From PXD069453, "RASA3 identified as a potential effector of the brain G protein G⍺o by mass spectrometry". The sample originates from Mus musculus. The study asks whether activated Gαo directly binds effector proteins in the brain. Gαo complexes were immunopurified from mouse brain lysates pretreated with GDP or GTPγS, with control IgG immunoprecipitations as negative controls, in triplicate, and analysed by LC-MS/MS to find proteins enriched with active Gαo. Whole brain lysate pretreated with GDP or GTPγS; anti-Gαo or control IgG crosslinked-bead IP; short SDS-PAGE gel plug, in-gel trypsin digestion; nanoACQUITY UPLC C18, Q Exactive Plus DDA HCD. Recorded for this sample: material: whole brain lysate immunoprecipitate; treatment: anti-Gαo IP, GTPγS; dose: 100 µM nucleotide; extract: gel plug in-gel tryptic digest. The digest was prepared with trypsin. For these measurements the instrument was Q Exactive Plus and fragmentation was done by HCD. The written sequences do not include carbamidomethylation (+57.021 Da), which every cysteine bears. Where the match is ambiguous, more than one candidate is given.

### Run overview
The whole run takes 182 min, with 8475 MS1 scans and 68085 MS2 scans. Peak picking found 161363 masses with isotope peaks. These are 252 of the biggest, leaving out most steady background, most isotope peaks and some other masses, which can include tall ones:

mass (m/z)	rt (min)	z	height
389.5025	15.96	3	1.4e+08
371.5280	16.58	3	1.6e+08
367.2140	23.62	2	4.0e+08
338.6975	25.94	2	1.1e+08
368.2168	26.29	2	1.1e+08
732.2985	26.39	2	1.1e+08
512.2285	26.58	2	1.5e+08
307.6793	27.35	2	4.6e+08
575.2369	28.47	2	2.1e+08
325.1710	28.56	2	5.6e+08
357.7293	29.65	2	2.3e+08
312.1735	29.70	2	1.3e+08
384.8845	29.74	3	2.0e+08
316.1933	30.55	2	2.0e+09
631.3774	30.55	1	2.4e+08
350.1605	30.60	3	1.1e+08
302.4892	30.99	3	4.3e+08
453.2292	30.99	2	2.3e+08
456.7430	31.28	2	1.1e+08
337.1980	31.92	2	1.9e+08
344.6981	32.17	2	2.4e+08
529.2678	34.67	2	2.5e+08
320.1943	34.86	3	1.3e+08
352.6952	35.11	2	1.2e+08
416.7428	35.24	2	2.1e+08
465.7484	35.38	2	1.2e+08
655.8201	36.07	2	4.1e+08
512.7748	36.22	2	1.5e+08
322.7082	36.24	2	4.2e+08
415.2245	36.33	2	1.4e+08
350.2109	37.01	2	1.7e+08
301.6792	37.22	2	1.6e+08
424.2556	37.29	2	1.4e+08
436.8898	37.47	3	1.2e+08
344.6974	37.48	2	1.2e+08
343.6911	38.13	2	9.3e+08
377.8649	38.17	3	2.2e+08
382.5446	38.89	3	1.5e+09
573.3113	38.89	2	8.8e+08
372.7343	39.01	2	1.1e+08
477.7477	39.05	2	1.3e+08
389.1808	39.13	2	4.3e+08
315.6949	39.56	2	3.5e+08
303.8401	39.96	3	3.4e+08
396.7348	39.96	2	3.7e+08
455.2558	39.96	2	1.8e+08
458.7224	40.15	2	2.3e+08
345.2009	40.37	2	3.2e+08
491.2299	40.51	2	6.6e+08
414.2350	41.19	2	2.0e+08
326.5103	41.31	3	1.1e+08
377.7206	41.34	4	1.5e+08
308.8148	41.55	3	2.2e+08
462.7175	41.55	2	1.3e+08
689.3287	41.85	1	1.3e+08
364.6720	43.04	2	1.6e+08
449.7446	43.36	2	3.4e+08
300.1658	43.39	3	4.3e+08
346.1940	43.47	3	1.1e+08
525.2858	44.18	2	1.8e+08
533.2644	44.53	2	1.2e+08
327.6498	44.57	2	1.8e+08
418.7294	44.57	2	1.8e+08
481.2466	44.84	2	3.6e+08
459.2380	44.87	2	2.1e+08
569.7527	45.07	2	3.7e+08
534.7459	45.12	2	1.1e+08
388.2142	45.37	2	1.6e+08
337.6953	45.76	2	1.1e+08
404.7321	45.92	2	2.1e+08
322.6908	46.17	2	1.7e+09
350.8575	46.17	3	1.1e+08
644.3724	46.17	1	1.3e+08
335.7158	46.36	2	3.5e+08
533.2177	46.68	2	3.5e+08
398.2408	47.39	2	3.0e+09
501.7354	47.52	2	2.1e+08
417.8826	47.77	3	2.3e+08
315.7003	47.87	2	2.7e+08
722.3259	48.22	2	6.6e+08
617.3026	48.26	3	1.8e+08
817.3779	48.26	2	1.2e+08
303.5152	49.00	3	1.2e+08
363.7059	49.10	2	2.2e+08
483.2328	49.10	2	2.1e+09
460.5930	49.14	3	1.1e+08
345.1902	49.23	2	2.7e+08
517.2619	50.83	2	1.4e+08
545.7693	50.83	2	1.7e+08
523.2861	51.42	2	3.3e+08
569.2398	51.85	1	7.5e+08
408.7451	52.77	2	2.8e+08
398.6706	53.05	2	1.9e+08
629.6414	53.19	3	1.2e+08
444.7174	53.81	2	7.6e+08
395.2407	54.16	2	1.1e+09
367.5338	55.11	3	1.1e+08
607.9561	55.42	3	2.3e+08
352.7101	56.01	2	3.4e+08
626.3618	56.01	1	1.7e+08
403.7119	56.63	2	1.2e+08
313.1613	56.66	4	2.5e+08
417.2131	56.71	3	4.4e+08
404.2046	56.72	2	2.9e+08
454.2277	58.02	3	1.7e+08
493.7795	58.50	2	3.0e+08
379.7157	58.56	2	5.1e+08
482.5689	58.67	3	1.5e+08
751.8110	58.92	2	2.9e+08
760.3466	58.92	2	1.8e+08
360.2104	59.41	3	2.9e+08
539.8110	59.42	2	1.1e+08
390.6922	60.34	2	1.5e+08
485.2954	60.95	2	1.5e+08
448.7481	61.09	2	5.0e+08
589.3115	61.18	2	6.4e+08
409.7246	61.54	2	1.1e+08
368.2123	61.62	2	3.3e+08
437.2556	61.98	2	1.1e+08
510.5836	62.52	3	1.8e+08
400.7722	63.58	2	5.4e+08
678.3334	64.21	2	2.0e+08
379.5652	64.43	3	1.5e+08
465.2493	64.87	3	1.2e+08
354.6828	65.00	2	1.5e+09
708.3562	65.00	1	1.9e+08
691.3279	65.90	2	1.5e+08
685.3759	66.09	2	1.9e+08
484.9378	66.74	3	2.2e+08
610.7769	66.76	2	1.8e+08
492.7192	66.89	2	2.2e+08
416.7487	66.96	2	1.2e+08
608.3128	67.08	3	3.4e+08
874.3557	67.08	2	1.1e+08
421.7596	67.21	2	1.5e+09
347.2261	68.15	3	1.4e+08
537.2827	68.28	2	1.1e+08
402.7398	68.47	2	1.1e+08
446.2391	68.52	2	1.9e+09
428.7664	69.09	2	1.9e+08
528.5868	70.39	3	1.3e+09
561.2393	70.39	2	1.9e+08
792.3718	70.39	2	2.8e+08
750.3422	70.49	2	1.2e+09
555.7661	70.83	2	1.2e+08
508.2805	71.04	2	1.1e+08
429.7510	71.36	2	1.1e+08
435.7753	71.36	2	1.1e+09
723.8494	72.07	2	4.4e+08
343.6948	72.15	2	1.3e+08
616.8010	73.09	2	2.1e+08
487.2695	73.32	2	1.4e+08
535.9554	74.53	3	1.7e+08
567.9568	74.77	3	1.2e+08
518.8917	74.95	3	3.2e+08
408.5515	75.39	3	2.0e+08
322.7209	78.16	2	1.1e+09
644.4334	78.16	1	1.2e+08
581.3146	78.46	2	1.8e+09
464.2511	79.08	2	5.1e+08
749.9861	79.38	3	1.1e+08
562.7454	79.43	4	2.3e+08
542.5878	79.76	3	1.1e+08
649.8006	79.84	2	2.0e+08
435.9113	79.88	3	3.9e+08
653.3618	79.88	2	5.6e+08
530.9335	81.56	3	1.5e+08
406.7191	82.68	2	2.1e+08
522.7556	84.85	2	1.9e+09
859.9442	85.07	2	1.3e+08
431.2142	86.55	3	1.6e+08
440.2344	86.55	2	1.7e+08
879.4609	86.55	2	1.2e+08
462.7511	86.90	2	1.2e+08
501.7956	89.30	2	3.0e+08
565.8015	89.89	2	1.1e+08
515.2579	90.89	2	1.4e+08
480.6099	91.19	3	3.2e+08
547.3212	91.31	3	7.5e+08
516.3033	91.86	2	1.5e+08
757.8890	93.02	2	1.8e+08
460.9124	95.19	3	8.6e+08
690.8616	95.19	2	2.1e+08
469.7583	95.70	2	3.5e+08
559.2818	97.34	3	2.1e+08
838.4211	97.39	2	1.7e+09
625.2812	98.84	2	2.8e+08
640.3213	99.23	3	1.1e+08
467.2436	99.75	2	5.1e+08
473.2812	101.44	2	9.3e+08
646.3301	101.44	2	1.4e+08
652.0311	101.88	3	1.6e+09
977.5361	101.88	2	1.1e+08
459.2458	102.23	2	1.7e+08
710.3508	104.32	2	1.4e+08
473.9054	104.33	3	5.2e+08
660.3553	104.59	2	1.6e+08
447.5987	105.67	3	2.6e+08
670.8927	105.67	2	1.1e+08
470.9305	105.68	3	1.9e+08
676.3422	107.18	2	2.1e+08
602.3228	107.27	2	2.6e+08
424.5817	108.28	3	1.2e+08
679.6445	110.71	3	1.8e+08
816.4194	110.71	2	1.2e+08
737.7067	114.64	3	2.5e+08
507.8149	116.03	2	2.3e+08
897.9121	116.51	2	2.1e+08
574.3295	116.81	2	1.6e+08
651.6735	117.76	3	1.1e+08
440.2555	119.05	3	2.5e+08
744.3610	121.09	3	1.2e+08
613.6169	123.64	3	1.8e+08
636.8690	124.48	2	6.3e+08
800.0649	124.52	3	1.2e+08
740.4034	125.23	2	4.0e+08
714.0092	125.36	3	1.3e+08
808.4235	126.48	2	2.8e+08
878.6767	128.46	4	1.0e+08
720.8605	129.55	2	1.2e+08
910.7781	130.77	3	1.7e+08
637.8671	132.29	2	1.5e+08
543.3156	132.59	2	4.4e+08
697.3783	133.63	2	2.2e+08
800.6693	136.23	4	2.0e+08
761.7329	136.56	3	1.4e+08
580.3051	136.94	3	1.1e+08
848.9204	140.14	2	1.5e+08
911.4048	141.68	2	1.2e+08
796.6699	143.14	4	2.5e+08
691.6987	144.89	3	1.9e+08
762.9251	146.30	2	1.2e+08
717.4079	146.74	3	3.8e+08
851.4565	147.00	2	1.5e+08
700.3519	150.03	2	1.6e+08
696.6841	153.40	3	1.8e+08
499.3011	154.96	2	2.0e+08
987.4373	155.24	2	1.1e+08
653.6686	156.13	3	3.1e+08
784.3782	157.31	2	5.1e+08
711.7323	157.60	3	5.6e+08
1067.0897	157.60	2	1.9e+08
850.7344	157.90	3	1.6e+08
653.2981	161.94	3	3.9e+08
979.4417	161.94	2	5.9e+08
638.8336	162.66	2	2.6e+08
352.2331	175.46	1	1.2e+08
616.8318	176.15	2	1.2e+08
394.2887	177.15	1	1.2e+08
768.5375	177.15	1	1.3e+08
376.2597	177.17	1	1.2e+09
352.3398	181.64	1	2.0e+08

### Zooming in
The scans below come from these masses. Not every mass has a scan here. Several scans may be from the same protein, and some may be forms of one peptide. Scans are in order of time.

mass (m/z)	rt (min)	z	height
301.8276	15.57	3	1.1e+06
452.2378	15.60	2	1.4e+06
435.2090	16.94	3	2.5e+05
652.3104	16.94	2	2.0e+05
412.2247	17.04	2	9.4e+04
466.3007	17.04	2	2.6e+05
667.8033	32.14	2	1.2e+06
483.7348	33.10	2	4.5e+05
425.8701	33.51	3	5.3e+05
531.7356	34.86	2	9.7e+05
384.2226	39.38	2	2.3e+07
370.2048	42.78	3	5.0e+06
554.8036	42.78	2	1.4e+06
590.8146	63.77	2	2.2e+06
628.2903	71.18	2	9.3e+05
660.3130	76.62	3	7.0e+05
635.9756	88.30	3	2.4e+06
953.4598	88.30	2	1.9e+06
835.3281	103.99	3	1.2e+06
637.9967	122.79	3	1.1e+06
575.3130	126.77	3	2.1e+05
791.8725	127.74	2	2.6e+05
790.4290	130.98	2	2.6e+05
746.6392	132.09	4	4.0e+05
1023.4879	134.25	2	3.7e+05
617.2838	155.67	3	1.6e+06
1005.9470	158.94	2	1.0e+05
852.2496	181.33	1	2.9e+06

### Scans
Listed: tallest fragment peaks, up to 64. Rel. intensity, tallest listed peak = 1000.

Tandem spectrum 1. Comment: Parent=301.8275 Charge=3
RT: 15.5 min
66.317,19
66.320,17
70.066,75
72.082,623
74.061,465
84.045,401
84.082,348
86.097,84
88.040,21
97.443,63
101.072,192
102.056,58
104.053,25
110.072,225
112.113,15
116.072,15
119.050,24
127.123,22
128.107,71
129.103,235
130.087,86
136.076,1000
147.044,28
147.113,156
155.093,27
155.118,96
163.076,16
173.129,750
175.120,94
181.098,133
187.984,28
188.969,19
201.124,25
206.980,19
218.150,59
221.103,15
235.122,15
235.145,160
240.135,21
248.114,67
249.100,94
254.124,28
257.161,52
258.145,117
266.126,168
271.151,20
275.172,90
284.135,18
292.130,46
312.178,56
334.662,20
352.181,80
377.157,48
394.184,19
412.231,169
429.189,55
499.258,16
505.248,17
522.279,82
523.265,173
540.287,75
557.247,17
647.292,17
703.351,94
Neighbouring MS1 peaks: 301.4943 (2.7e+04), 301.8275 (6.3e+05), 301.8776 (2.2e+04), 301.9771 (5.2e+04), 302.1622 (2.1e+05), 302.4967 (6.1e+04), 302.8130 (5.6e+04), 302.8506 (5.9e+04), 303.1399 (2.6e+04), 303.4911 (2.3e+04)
Call: TVYQHQK (0.99)
Interpreted peaks: 136.076 -> imm. Y, 173.129 -> a2, 72.082 -> imm. V, 74.061 -> y1++, 84.045 -> imm. Q-NH3, 84.082 -> imm. K-NH3, 129.103 -> y1-H2O, 110.072 -> imm. H, 101.072 -> imm. Q, 523.265 -> y4-NH3, 412.231 -> y3, 266.126 -> int. QH, 147.113 -> y1, 258.145 -> y2-NH3, 703.351 -> y5, 275.172 -> y2, 130.087 -> y1-NH3, 522.279 -> y4-H2O, 352.181 -> y5++, 540.287 -> y4, 429.189 -> int. YQH, 257.161 -> y2-H2O, 292.130 -> int. YQ, 201.124 -> b2, 394.184 -> int. QHQ, 557.247 -> int. YQHQ, 235.122 -> y5+++

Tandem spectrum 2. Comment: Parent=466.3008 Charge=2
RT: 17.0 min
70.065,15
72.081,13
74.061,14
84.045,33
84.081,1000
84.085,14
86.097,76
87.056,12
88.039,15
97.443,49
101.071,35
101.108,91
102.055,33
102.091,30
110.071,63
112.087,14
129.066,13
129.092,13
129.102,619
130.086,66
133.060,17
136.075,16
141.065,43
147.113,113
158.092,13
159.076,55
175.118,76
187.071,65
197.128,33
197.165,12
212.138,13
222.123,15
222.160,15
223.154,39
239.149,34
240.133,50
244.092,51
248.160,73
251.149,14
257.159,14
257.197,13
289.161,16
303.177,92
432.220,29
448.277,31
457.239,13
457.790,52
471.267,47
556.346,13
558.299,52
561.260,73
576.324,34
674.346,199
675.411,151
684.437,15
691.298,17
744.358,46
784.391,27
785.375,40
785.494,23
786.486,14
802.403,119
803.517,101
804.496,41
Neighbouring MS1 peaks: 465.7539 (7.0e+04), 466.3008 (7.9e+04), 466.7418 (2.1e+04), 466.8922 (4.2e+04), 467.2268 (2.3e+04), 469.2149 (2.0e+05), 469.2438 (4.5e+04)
Call: KKVQSLTK (0.98)
Interpreted peaks: 84.081 -> imm. K-NH3, 129.102 -> y1-H2O, 675.411 -> y6, 147.113 -> y1, 101.108 -> a1, 86.097 -> imm. L/I, 248.160 -> y2, 130.086 -> y1-NH3, 457.790 -> p-NH3++, 101.071 -> imm. Q, 576.324 -> y5, 84.045 -> imm. Q-NH3, 448.277 -> y4, 785.494 -> b7, 684.437 -> b6, 74.061 -> imm. T, 786.486 -> y7-NH3, 257.197 -> b2, 72.081 -> imm. V

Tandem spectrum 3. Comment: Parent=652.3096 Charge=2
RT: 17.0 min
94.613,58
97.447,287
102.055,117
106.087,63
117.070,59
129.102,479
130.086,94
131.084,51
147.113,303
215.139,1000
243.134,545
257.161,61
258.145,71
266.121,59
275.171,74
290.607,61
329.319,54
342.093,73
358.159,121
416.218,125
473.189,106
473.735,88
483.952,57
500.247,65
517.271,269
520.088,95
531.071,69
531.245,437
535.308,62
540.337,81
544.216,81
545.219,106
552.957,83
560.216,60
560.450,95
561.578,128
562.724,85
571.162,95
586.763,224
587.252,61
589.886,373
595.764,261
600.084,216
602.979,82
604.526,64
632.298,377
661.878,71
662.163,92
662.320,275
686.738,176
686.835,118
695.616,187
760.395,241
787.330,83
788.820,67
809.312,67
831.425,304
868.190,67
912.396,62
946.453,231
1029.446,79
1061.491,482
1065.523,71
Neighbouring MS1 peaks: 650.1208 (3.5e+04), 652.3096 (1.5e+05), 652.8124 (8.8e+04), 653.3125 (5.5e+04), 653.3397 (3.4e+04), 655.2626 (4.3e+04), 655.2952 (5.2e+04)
Call: LEDDAKDNQQK (0.99)
Interpreted peaks: 215.139 -> a2, 243.134 -> b2, 1061.491 -> y9, 129.102 -> y1-H2O, 531.245 -> y9++, 632.298 -> y5, 831.425 -> y7, 147.113 -> y1, 517.271 -> y4, 595.764 -> y10++, 760.395 -> y6, 946.453 -> y8, 586.763 -> y10-H2O++, 416.218 -> y7++, 358.159 -> b3, 102.055 -> imm. E, 473.189 -> b4, 130.086 -> y1-NH3, 473.735 -> y8++, 544.216 -> b5, 1029.446 -> b9, 275.171 -> y2, 258.145 -> y2-NH3, 500.247 -> y4-NH3, 587.252 -> y10-NH3++, 257.161 -> y2-H2O

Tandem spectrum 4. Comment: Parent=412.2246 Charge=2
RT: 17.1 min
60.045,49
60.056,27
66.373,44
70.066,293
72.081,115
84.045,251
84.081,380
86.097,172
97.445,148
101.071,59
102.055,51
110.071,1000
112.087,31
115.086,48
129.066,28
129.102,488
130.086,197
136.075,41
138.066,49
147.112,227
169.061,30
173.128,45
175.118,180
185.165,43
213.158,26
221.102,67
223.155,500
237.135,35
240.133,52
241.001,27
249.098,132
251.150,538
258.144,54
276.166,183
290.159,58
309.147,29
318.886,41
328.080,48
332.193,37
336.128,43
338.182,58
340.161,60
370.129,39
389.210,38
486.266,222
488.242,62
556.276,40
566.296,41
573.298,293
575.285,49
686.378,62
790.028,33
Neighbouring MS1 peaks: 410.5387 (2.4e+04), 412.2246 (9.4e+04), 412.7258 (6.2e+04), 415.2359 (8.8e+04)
Call: HLSPGGQK (0.99)
Interpreted peaks: 110.071 -> imm. H, 251.150 -> b2, 223.155 -> a2, 129.102 -> y1-H2O, 84.081 -> imm. K-NH3, 573.298 -> y6, 70.066 -> imm. P, 84.045 -> imm. Q-NH3, 147.112 -> y1, 486.266 -> y5, 130.086 -> y1-NH3, 86.097 -> imm. L/I, 686.378 -> y7, 340.161 -> int. PGGQ, 101.071 -> imm. Q, 338.182 -> b3, 258.144 -> y2-NH3, 60.045 -> imm. S, 556.276 -> y6-NH3, 389.210 -> y4, 332.193 -> y3

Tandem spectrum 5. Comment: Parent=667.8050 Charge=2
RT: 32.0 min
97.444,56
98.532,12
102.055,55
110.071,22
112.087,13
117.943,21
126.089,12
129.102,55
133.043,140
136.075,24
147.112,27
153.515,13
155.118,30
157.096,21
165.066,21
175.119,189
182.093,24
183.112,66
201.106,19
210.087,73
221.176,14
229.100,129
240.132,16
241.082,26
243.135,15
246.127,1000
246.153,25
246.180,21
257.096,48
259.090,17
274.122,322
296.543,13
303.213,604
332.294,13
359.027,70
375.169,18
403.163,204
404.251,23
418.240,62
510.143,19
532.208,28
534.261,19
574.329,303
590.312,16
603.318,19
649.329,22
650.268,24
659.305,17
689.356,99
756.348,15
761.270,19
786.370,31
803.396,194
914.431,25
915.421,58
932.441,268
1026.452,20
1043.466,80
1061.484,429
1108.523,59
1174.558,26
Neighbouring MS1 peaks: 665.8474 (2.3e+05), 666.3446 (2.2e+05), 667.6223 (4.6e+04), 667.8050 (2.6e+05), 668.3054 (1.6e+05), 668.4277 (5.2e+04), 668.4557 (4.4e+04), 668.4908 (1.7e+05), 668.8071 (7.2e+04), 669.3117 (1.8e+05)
Call: CLEENN[Deamidated]GVDKR (0.50); CIEENN[Deamidated]GVDKR (0.50)
Interpreted peaks, taking the likeliest candidate: 246.127 -> a2, 303.213 -> y2, 1061.484 -> y9, 274.122 -> b2, 574.329 -> y5, 932.441 -> y8, 403.163 -> b3, 803.396 -> y7, 175.119 -> y1, 133.043 -> a1, 689.356 -> y6, 1043.466 -> y9-H2O, 418.240 -> y3, 915.421 -> y8-NH3, 129.102 -> int. GV-CO, 102.055 -> imm. E, 786.370 -> y7-NH3, 532.208 -> b4, 1174.558 -> y10, 241.082 -> int. EE-H2O, 914.431 -> y8-H2O, 157.096 -> int. GV, 761.270 -> b6, 375.169 -> a3, 259.090 -> int. EE, 243.135 -> int. LE, 112.087 -> imm. R-NH3

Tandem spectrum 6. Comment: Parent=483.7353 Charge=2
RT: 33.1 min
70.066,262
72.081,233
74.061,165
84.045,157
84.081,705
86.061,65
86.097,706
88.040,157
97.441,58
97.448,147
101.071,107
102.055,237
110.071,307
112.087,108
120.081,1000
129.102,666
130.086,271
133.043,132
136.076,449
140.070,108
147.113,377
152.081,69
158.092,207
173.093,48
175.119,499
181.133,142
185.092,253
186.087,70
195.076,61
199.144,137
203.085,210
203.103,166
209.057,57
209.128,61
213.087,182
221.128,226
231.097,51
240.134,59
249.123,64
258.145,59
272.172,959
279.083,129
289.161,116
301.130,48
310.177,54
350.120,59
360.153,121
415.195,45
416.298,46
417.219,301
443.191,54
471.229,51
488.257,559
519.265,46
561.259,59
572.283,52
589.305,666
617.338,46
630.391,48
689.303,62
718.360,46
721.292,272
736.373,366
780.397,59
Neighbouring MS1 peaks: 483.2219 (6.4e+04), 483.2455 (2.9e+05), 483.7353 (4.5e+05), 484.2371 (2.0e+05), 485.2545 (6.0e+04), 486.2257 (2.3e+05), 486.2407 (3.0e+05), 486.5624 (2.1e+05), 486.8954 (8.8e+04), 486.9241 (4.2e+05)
Call: ETFTAQNR (0.99)
Interpreted peaks: 120.081 -> imm. F, 589.305 -> y5, 488.257 -> y4, 175.119 -> y1, 736.373 -> y6, 417.219 -> y3, 102.055 -> a1, 158.092 -> y1-NH3, 213.087 -> b2-H2O, 203.103 -> a2, 74.061 -> imm. T, 84.045 -> imm. E-H2O, 360.153 -> b3-H2O, 289.161 -> y2, 112.087 -> imm. R-NH3, 101.071 -> imm. Q, 572.283 -> y5-NH3, 231.097 -> b2, 471.229 -> y4-NH3, 718.360 -> y6-H2O, 415.195 -> int. TAQN

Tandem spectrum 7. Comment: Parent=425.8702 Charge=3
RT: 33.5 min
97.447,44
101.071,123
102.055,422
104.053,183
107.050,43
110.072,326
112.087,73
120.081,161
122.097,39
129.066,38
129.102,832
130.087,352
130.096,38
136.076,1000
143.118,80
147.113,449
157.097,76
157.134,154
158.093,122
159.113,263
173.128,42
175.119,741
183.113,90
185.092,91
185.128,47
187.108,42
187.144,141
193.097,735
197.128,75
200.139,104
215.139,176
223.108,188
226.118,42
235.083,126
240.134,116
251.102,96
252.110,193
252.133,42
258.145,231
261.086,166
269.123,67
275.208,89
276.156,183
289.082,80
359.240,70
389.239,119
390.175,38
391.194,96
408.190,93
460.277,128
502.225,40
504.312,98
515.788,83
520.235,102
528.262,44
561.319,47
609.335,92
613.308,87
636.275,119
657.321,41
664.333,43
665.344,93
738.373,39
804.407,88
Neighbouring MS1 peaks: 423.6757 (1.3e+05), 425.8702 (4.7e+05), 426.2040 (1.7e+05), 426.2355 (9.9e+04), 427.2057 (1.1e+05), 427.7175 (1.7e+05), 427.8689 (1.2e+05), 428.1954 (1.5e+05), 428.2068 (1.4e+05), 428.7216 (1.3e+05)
Call: GYNHNETALEK (0.99)
Interpreted peaks: 136.076 -> imm. Y, 129.102 -> y1-H2O, 193.097 -> a2, 147.113 -> y1, 102.055 -> imm. E, 130.087 -> y1-NH3, 110.072 -> imm. H, 258.145 -> y2-H2O, 276.156 -> y2, 460.277 -> y4, 389.239 -> y3, 804.407 -> y7, 561.319 -> y5, 528.262 -> y9++

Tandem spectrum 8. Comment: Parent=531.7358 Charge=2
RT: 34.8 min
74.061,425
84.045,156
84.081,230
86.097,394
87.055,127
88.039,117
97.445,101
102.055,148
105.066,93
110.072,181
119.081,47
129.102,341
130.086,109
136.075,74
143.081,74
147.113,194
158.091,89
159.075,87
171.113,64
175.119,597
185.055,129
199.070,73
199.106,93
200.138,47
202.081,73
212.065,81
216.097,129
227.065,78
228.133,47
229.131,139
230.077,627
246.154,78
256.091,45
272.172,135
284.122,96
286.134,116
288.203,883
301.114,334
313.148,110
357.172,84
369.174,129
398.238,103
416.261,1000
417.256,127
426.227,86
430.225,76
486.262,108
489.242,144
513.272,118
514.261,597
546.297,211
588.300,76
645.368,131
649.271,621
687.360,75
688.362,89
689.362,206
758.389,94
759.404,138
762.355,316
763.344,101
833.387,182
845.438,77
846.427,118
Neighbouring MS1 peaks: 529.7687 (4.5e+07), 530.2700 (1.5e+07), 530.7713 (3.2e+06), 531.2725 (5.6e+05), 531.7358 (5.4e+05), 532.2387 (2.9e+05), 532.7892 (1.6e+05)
Call: DNALCENAR (0.99)
Interpreted peaks: 230.077 -> b2, 649.271 -> y5, 175.119 -> y1, 86.097 -> imm. L/I, 301.114 -> b3, 762.355 -> y6, 833.387 -> y7, 84.045 -> imm. E-H2O, 102.055 -> imm. E, 489.242 -> y4, 229.131 -> y2-NH3, 87.055 -> imm. N, 88.039 -> a1, 158.091 -> y1-NH3, 212.065 -> b2-H2O, 246.154 -> y2, 202.081 -> a2

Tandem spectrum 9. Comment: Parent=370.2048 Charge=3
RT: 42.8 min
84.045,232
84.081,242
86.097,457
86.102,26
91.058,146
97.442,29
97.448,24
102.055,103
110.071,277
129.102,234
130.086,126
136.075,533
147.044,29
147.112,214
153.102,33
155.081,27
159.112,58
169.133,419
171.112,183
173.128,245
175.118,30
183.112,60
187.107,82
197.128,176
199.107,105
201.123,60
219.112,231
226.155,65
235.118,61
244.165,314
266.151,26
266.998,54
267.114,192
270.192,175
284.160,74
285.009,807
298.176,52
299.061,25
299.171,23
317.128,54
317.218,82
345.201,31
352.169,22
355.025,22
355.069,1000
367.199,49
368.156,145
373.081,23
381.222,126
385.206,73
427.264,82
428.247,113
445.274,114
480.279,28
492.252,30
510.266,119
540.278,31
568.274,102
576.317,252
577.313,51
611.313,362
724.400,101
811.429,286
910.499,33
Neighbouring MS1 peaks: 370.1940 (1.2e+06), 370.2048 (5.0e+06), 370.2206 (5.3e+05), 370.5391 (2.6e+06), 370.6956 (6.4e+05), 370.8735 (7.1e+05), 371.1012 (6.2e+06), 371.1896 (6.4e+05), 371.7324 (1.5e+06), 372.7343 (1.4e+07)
Call: TPVSITEHPK (0.99)
Interpreted peaks: 86.097 -> imm. L/I, 611.313 -> y5, 244.165 -> y2, 811.429 -> y7, 110.071 -> imm. H, 84.081 -> imm. K-NH3, 129.102 -> y1-H2O, 84.045 -> imm. E-H2O, 147.112 -> y1, 171.112 -> a2, 368.156 -> int. TEH, 130.086 -> y1-NH3, 381.222 -> y3, 510.266 -> y4, 199.107 -> b2, 102.055 -> imm. E, 724.400 -> y6, 284.160 -> int. PVS, 385.206 -> b4, 226.155 -> y2-H2O, 298.176 -> b3, 367.199 -> b4-H2O, 910.499 -> y8, 492.252 -> y4-H2O, 480.279 -> b5-H2O, 266.151 -> int. PVS-H2O

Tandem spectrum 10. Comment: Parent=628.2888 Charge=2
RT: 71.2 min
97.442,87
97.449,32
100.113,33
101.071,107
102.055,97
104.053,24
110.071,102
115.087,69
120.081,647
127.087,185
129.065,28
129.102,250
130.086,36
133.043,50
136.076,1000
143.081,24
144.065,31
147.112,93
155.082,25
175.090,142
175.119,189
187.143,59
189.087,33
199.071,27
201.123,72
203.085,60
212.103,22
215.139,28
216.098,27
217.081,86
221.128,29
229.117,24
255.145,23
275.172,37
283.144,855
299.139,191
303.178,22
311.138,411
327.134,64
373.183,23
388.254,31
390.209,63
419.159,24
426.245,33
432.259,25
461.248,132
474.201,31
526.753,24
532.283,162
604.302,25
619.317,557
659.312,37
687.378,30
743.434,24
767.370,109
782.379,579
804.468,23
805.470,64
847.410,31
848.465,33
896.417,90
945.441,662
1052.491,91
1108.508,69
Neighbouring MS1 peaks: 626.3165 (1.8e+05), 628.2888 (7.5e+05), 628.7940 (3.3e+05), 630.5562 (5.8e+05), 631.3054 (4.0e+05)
Call: FYYYSAASQR (0.99)
Interpreted peaks: 136.076 -> imm. Y, 283.144 -> a2, 945.441 -> y8, 120.081 -> imm. F, 782.379 -> y7, 619.317 -> y6, 311.138 -> b2, 299.139 -> int. YY-CO, 175.119 -> y1, 532.283 -> y5, 461.248 -> y4, 101.071 -> imm. Q, 115.087 -> int. AA-CO, 1108.508 -> y9, 327.134 -> int. YY, 390.209 -> y3, 474.201 -> b3, 216.098 -> int. SQ, 143.081 -> int. AA, 373.183 -> y3-NH3, 303.178 -> y2

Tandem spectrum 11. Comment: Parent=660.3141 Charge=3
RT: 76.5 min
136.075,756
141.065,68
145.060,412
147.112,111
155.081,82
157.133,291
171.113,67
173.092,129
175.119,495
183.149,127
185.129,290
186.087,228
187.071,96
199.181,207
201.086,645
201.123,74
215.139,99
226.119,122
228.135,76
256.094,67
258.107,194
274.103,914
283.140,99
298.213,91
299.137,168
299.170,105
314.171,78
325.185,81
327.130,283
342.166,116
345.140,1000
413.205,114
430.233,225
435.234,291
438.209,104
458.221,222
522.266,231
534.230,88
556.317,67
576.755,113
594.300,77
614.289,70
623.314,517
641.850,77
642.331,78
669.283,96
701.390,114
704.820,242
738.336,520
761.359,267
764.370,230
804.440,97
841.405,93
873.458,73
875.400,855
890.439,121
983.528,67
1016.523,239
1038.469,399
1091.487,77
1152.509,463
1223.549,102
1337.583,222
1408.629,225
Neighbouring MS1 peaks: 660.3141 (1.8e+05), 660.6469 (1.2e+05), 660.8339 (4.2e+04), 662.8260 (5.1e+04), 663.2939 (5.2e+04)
Call: SGEAIIANANYHDTSPYR (0.99)
Interpreted peaks: 345.140 -> b4, 274.103 -> b3, 875.400 -> y7, 136.075 -> imm. Y, 201.086 -> int. EA, 738.336 -> y6, 623.314 -> y5, 175.119 -> y1, 1152.509 -> y9, 145.060 -> b2, 1038.469 -> y8, 157.133 -> int. AI-CO, 435.234 -> y3, 185.129 -> int. AI, 327.130 -> b4-H2O, 761.359 -> y13++, 704.820 -> y12++, 522.266 -> y4, 186.087 -> int. AN, 430.233 -> a5, 1408.629 -> y12, 1337.583 -> y11, 458.221 -> b5, 258.107 -> int. GEA, 173.092 -> int. EA-CO, 576.755 -> y9++, 299.170 -> int. IAN, 438.209 -> y7++, 1223.549 -> y10, 187.071 -> int. GE, 298.213 -> int. AII, 314.171 -> int. EAI, 256.094 -> b3-H2O

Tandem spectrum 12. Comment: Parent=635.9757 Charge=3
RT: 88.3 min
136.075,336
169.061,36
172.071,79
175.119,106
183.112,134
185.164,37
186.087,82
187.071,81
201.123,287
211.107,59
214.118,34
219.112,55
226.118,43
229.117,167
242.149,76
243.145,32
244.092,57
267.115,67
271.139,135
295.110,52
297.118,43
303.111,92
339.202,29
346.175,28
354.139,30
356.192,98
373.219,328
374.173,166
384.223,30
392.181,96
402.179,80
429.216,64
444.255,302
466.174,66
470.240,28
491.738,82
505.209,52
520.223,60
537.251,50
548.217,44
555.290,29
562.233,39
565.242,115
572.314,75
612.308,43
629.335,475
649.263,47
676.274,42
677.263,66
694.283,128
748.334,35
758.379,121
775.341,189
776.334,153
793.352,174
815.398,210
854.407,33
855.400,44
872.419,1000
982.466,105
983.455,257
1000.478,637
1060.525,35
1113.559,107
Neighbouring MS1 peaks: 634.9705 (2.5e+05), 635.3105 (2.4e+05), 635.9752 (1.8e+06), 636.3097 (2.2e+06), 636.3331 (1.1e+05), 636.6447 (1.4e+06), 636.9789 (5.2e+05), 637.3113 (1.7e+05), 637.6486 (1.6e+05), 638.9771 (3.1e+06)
Call: EVYMGNVIQGGEGQAPTR (0.99)
Interpreted peaks: 872.419 -> y9, 1000.478 -> y10, 629.335 -> y6, 136.075 -> imm. Y, 373.219 -> y3, 444.255 -> y4, 201.123 -> a2, 983.455 -> y10-NH3, 815.398 -> y8, 775.341 -> b7-H2O, 793.352 -> b7, 229.117 -> b2, 374.173 -> b3-H2O, 271.139 -> int. GNV, 694.283 -> b6, 758.379 -> y7, 1113.559 -> y11, 175.119 -> y1, 982.466 -> y10-H2O, 356.192 -> y3-NH3, 392.181 -> b3, 303.111 -> int. MGN, 491.738 -> y10-H2O++, 186.087 -> int. QG, 187.071 -> int. GE, 402.179 -> int. MGNV, 172.071 -> int. GN, 242.149 -> int. IQ, 572.314 -> y5, 267.115 -> int. YM-CO, 466.174 -> int. YMGN, 677.263 -> b6-NH3, 211.107 -> b2-H2O, 244.092 -> int. GGE, 295.110 -> int. YM, 505.209 -> b4-H2O, 855.400 -> y9-NH3, 612.308 -> y6-NH3, 676.274 -> b6-H2O, 562.233 -> b5-H2O, 169.061 -> int. GE-H2O, 214.118 -> y4-NH3++, 854.407 -> y9-H2O, 384.223 -> int. GNVI, 555.290 -> y5-NH3

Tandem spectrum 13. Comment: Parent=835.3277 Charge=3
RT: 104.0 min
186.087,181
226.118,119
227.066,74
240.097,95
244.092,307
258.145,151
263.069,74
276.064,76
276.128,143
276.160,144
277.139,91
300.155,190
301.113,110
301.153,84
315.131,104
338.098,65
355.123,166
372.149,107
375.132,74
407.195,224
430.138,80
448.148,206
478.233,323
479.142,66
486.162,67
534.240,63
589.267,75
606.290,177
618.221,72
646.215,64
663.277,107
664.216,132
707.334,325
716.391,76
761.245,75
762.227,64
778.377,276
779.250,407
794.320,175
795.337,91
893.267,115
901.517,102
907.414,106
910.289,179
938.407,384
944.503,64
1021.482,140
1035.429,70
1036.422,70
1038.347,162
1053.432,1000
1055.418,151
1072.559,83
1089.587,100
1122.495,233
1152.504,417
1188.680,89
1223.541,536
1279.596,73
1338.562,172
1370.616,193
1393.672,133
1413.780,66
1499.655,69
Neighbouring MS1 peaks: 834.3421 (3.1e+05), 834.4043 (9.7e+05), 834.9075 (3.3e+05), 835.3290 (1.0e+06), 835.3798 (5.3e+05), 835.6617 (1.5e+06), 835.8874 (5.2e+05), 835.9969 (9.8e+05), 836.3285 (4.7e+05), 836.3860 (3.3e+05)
Call: NADM[Oxidation]SEDMQQDAVDCATQAMEK (0.99)
Interpreted peaks: 1053.432 -> y9, 1223.541 -> y11, 1152.504 -> y10, 779.250 -> b7, 938.407 -> y8, 707.334 -> y6, 478.233 -> y4, 244.092 -> int. QD, 778.377 -> y7, 407.195 -> y3, 448.148 -> b4, 186.087 -> b2, 910.289 -> b8, 606.290 -> y5, 1338.562 -> y12, 1038.347 -> b9, 258.145 -> y2-H2O, 664.216 -> b6, 893.267 -> b8-NH3, 301.113 -> b3, 372.149 -> int. QQD, 315.131 -> int. QDA, 301.153 -> int. ATQ, 430.138 -> b4-H2O, 276.064 -> int. DC, 589.267 -> y5-NH3, 761.245 -> b7-H2O, 263.069 -> int. DM[Oxidation], 375.132 -> int. DMQ, 1035.429 -> y9-H2O, 479.142 -> int. DM[Oxidation]SE, 646.215 -> b6-H2O, 762.227 -> b7-NH3
Further peaks fit a co-eluting peptide: VAEFTTNLMEEEEK (2+), giving 300.155 -> b3, 534.240 -> y4, 794.320 -> y6, 1122.495 -> y9, 1370.616 -> y11, 1499.655 -> y12

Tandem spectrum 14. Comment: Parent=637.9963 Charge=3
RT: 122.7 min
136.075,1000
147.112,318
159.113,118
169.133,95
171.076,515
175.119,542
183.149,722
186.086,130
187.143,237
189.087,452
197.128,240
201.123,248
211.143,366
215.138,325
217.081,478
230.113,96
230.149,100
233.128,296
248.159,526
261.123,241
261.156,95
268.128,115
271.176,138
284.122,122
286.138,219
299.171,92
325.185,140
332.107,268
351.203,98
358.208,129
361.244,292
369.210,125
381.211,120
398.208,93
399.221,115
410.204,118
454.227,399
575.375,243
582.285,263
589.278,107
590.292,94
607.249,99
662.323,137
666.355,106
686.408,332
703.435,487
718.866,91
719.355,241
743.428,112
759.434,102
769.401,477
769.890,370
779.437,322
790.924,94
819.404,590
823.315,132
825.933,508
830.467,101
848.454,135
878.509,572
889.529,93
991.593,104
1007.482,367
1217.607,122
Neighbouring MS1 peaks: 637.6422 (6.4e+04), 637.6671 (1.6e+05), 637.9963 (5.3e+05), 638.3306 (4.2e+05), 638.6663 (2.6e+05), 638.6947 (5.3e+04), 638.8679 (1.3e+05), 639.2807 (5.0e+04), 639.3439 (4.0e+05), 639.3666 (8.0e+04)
Call: TDDYGRDLSSVQTLLTK (0.90)
Interpreted peaks: 136.075 -> imm. Y, 248.159 -> y2, 703.435 -> y6, 217.081 -> b2, 189.087 -> a2, 686.408 -> y6-NH3, 147.112 -> y1, 361.244 -> y3, 332.107 -> b3, 575.375 -> y5, 848.454 -> y15++, 823.315 -> b7, 230.149 -> y2-H2O, 790.924 -> y14++, 889.529 -> y8

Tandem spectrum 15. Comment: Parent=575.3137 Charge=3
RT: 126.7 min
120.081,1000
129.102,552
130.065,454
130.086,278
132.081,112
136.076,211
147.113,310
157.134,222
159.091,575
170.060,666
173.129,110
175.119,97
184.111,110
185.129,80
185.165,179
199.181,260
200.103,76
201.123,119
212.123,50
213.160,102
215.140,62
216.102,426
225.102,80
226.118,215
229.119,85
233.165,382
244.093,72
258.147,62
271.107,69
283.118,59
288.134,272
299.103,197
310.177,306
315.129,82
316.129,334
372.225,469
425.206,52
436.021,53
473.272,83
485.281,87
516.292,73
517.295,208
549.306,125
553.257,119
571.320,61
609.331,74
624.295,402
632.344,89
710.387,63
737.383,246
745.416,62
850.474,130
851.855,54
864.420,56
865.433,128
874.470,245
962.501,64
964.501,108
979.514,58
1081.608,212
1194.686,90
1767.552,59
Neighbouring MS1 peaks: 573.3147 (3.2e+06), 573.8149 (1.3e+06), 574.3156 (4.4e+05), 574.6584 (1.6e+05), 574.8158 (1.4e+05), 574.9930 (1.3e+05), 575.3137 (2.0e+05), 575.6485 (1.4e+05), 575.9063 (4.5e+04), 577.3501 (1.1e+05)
Call: FIDKQLELLAQDYK (0.99)
Interpreted peaks: 120.081 -> imm. F, 129.102 -> y1-H2O, 624.295 -> y5, 233.165 -> a2, 147.113 -> y1, 310.177 -> y2, 130.086 -> y1-NH3, 737.383 -> y6, 874.470 -> b7, 136.076 -> imm. Y, 850.474 -> y7, 553.257 -> y4, 632.344 -> b5, 485.281 -> b8-H2O++, 315.129 -> int. AQD, 962.501 -> y8-NH3, 745.416 -> b6, 979.514 -> y8, 425.206 -> y3

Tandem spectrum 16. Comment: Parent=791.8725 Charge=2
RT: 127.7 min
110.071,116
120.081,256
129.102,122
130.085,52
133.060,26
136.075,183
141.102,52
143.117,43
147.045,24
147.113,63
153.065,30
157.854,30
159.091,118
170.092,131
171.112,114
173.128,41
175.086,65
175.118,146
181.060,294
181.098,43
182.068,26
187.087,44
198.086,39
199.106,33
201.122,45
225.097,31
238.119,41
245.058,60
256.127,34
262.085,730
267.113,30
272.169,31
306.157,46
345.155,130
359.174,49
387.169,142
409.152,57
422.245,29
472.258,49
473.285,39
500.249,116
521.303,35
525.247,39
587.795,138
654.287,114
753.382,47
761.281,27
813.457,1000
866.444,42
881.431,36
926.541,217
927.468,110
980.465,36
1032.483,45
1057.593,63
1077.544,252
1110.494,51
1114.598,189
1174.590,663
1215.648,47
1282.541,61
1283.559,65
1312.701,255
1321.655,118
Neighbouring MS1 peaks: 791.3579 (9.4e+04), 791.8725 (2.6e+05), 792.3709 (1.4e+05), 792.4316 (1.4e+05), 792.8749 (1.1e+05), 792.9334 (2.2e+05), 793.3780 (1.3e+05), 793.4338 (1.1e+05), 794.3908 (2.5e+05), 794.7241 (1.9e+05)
Call: NM[Oxidation]FPPNLVEACFK (0.99)
Interpreted peaks: 262.085 -> b2, 1174.590 -> y10, 120.081 -> imm. F, 1077.544 -> y9, 587.795 -> y10++, 345.155 -> b3-CH4SO, 129.102 -> y1-H2O, 1321.655 -> y11, 654.287 -> y5, 147.113 -> y1, 245.058 -> b2-NH3, 409.152 -> b3, 130.085 -> y1-NH3, 866.444 -> y7, 525.247 -> y4, 198.086 -> b2-CH4SO, 521.303 -> int. PPNLV

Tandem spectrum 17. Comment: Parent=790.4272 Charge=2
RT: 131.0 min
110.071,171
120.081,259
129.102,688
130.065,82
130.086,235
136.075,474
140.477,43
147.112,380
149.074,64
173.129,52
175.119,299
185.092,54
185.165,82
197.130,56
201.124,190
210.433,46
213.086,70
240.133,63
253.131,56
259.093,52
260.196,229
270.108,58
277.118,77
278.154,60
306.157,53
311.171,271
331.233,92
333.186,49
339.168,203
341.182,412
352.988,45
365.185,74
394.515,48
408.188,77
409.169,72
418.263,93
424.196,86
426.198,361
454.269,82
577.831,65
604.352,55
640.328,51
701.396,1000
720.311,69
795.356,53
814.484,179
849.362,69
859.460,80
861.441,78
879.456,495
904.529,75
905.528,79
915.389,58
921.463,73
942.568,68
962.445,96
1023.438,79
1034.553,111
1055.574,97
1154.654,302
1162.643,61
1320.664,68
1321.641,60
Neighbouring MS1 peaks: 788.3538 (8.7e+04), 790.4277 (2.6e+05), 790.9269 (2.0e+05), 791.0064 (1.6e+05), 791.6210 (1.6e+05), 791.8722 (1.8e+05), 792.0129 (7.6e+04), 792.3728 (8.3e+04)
Call: [Gln->pyro-Glu]-QNISPDKIPWSALK (0.99)
Interpreted peaks: 701.396 -> y6, 129.102 -> y1-H2O, 879.456 -> b8, 341.182 -> int. PDK, 147.112 -> y1, 426.198 -> b4, 1154.654 -> y10, 311.171 -> a3, 130.086 -> y1-NH3, 260.196 -> y2, 339.168 -> b3, 201.124 -> int. IS, 814.484 -> y7, 418.263 -> y4, 331.233 -> y3, 861.441 -> b8-H2O, 408.188 -> b4-H2O, 409.169 -> b4-NH3, 213.086 -> int. PD, 1320.664 -> b12, 942.568 -> y8, 577.831 -> y10++, 604.352 -> y5, 185.092 -> int. SP, 173.129 -> int. IS-CO

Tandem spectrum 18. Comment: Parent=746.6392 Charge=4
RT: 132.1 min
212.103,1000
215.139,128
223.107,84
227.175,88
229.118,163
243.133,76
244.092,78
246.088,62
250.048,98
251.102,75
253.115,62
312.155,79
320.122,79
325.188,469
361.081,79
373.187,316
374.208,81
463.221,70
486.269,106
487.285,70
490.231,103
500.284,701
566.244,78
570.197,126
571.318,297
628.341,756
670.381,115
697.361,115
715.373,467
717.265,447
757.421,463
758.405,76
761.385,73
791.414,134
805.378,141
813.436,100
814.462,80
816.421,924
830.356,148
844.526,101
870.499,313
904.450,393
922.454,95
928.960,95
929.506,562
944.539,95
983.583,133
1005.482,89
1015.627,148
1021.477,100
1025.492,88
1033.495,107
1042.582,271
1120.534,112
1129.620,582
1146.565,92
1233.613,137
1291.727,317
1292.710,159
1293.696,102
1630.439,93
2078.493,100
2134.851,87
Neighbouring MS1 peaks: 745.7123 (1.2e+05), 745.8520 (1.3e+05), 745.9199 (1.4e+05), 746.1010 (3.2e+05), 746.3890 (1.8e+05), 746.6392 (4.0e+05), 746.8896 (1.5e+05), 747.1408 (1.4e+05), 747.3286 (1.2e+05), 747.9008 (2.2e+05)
Call: TSPNLPFQIKPSENHYSLLTSQPLDR as its M+1 isotope (0.90)
Interpreted peaks: 816.421 -> y7, 628.341 -> y5, 500.284 -> y4, 1129.620 -> y10, 929.506 -> y8, 325.188 -> int. PNL, 715.373 -> y6, 373.187 -> int. PFQ, 1042.582 -> y9, 1233.613 -> b22-NH3++, 697.361 -> y6-H2O, 486.269 -> int. LPFQ, 928.960 -> y16++

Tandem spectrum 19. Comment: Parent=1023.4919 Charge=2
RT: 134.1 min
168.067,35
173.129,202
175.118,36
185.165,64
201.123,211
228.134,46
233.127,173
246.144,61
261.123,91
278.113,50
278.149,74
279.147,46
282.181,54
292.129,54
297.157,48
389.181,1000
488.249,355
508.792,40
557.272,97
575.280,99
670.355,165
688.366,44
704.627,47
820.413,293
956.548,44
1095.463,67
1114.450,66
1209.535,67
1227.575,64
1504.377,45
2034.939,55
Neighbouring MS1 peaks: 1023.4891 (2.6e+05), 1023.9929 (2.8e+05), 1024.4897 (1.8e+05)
Call: not identified

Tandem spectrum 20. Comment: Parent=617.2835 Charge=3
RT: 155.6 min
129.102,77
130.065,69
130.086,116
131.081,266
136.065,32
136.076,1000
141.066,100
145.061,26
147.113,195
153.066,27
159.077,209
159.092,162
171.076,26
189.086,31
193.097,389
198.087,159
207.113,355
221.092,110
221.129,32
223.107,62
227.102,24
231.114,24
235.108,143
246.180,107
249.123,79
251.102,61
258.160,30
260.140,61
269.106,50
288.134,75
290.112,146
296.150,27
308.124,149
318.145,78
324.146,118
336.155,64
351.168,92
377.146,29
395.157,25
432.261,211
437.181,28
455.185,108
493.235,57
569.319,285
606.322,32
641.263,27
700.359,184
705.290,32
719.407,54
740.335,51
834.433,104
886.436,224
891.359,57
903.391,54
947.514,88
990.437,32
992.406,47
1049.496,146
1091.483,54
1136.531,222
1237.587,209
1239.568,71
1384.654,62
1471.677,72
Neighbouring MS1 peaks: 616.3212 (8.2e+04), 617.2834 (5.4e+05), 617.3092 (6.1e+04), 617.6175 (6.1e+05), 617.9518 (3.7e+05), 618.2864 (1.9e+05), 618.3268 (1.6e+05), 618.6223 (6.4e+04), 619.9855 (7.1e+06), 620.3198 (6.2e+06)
Call: ASGYSFTSYWMHWVK (0.99)
Interpreted peaks: 136.076 -> imm. Y, 193.097 -> int. GY-CO, 207.113 -> int. SF-CO, 569.319 -> y4, 131.081 -> a2, 886.436 -> y6, 1136.531 -> y8, 432.261 -> y3, 159.077 -> b2, 1237.587 -> y9, 147.113 -> y1, 700.359 -> y5, 159.092 -> imm. W, 198.087 -> b3-H2O, 308.124 -> int. SGY, 1049.496 -> y7, 290.112 -> int. SGY-H2O, 235.108 -> int. SF, 324.146 -> int. HW, 130.086 -> y1-NH3, 221.092 -> int. GY, 455.185 -> int. WMH, 246.180 -> y2, 141.066 -> b2-H2O, 249.123 -> int. FT, 318.145 -> int. SFT-H2O, 129.102 -> y1-H2O, 1471.677 -> y11, 336.155 -> int. SFT, 1384.654 -> y10, 223.107 -> int. YS-CO, 251.102 -> int. YS, 269.106 -> int. MH, 221.129 -> int. FT-CO, 189.086 -> int. TS, 437.181 -> int. SYW, 641.263 -> int. WMHW, 296.150 -> int. HW-CO, 145.061 -> int. SG, 171.076 -> int. TS-H2O, 395.157 -> int. SGYS, 231.114 -> int. FT-H2O

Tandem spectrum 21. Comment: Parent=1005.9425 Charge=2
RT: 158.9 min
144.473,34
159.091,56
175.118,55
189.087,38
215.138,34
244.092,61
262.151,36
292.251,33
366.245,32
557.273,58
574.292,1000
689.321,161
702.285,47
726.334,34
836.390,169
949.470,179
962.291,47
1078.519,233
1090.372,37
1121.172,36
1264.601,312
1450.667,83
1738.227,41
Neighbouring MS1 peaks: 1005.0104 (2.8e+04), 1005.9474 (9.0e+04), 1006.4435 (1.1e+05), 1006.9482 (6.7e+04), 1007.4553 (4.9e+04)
Call: TSEDQWWELFDPNTSR (0.99)
Interpreted peaks: 574.292 -> y5, 1264.601 -> y10, 1078.519 -> y9, 949.470 -> y8, 836.390 -> y7, 689.321 -> y6, 1450.667 -> y11, 244.092 -> int. DQ, 557.273 -> y5-NH3, 159.091 -> imm. W, 175.118 -> y1, 189.087 -> b2, 262.151 -> y2

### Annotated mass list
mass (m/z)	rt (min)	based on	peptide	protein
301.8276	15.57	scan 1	TVYQHQK	CSN1S2 of Bos taurus, a contaminant
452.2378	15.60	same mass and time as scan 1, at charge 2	TVYQHQK	CSN1S2 of Bos taurus, a contaminant
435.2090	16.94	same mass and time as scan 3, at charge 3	LEDDAKDNQQK	Dync1h1
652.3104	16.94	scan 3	LEDDAKDNQQK	Dync1h1
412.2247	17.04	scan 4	HLSPGGQK	Mboat7
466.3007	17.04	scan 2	KKVQSLTK	Slc1a3
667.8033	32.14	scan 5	CLEENN[Deamidated]GVDKR (I or L uncertain)	Slc1a3 (or a close relative)
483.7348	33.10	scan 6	ETFTAQNR	Hycc2
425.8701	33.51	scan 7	GYNHNETALEK	Adgrl3
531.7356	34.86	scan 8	DNALCENAR	Lgi1
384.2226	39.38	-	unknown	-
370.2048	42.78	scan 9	TPVSITEHPK	Dync1h1
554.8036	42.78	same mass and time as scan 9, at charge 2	TPVSITEHPK	Dync1h1
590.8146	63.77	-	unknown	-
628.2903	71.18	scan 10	FYYYSAASQR	Arhgap39
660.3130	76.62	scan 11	SGEAIIANANYHDTSPYR	Adgrl3
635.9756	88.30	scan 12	EVYMGNVIQGGEGQAPTR	Acat1
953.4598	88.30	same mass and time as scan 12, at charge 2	EVYMGNVIQGGEGQAPTR	Acat1
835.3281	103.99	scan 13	NADM[Oxidation]SEDMQQDAVDCATQAMEK	Dynll2
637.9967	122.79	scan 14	TDDYGRDLSSVQTLLTK	Sptan1
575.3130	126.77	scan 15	FIDKQLELLAQDYK	Mfn2
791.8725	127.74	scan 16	NM[Oxidation]FPPNLVEACFK	Slc1a3 (or a close relative)
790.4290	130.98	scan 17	[Gln->pyro-Glu]-QNISPDKIPWSALK	Dync1h1
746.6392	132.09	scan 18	TSPNLPFQIKPSENHYSLLTSQPLDR as its M+1 isotope	Pcdhgc5
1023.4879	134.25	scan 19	unknown	-
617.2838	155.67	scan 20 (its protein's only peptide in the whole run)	ASGYSFTSYWMHWVK	Anti-porcine VCAM mAb 2A2 heavy chain variable region (Q9Z1C6) (rests on one peptide)
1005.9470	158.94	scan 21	TSEDQWWELFDPNTSR	Arhgap39
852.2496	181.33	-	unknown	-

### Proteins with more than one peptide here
- Scans 2, 5 and 16: 3 peptides of Excitatory amino acid transporter 1 (Slc1a3, P56564). These scans cover residues 31-38, 176-188 and 375-385 of its 543 residues. 2 of the peptides could also come from a close relative.
- Scans 3, 9 and 17: 3 peptides of Cytoplasmic dynein 1 heavy chain 1 (Dync1h1, Q9JHU4). These scans cover residues 1686-1695, 3417-3427 and 4229-4242 of its 4644 residues.
- Scans 7 and 11: 2 peptides of Adhesion G protein-coupled receptor L3 (Adgrl3, Q80TS3). These scans cover residues 307-324 and 1315-1325 of its 1537 residues.
- Scans 10 and 21: 2 peptides of Rho GTPase-activating protein 39 (Arhgap39, P59281). These scans cover residues 64-89 of its 1107 residues.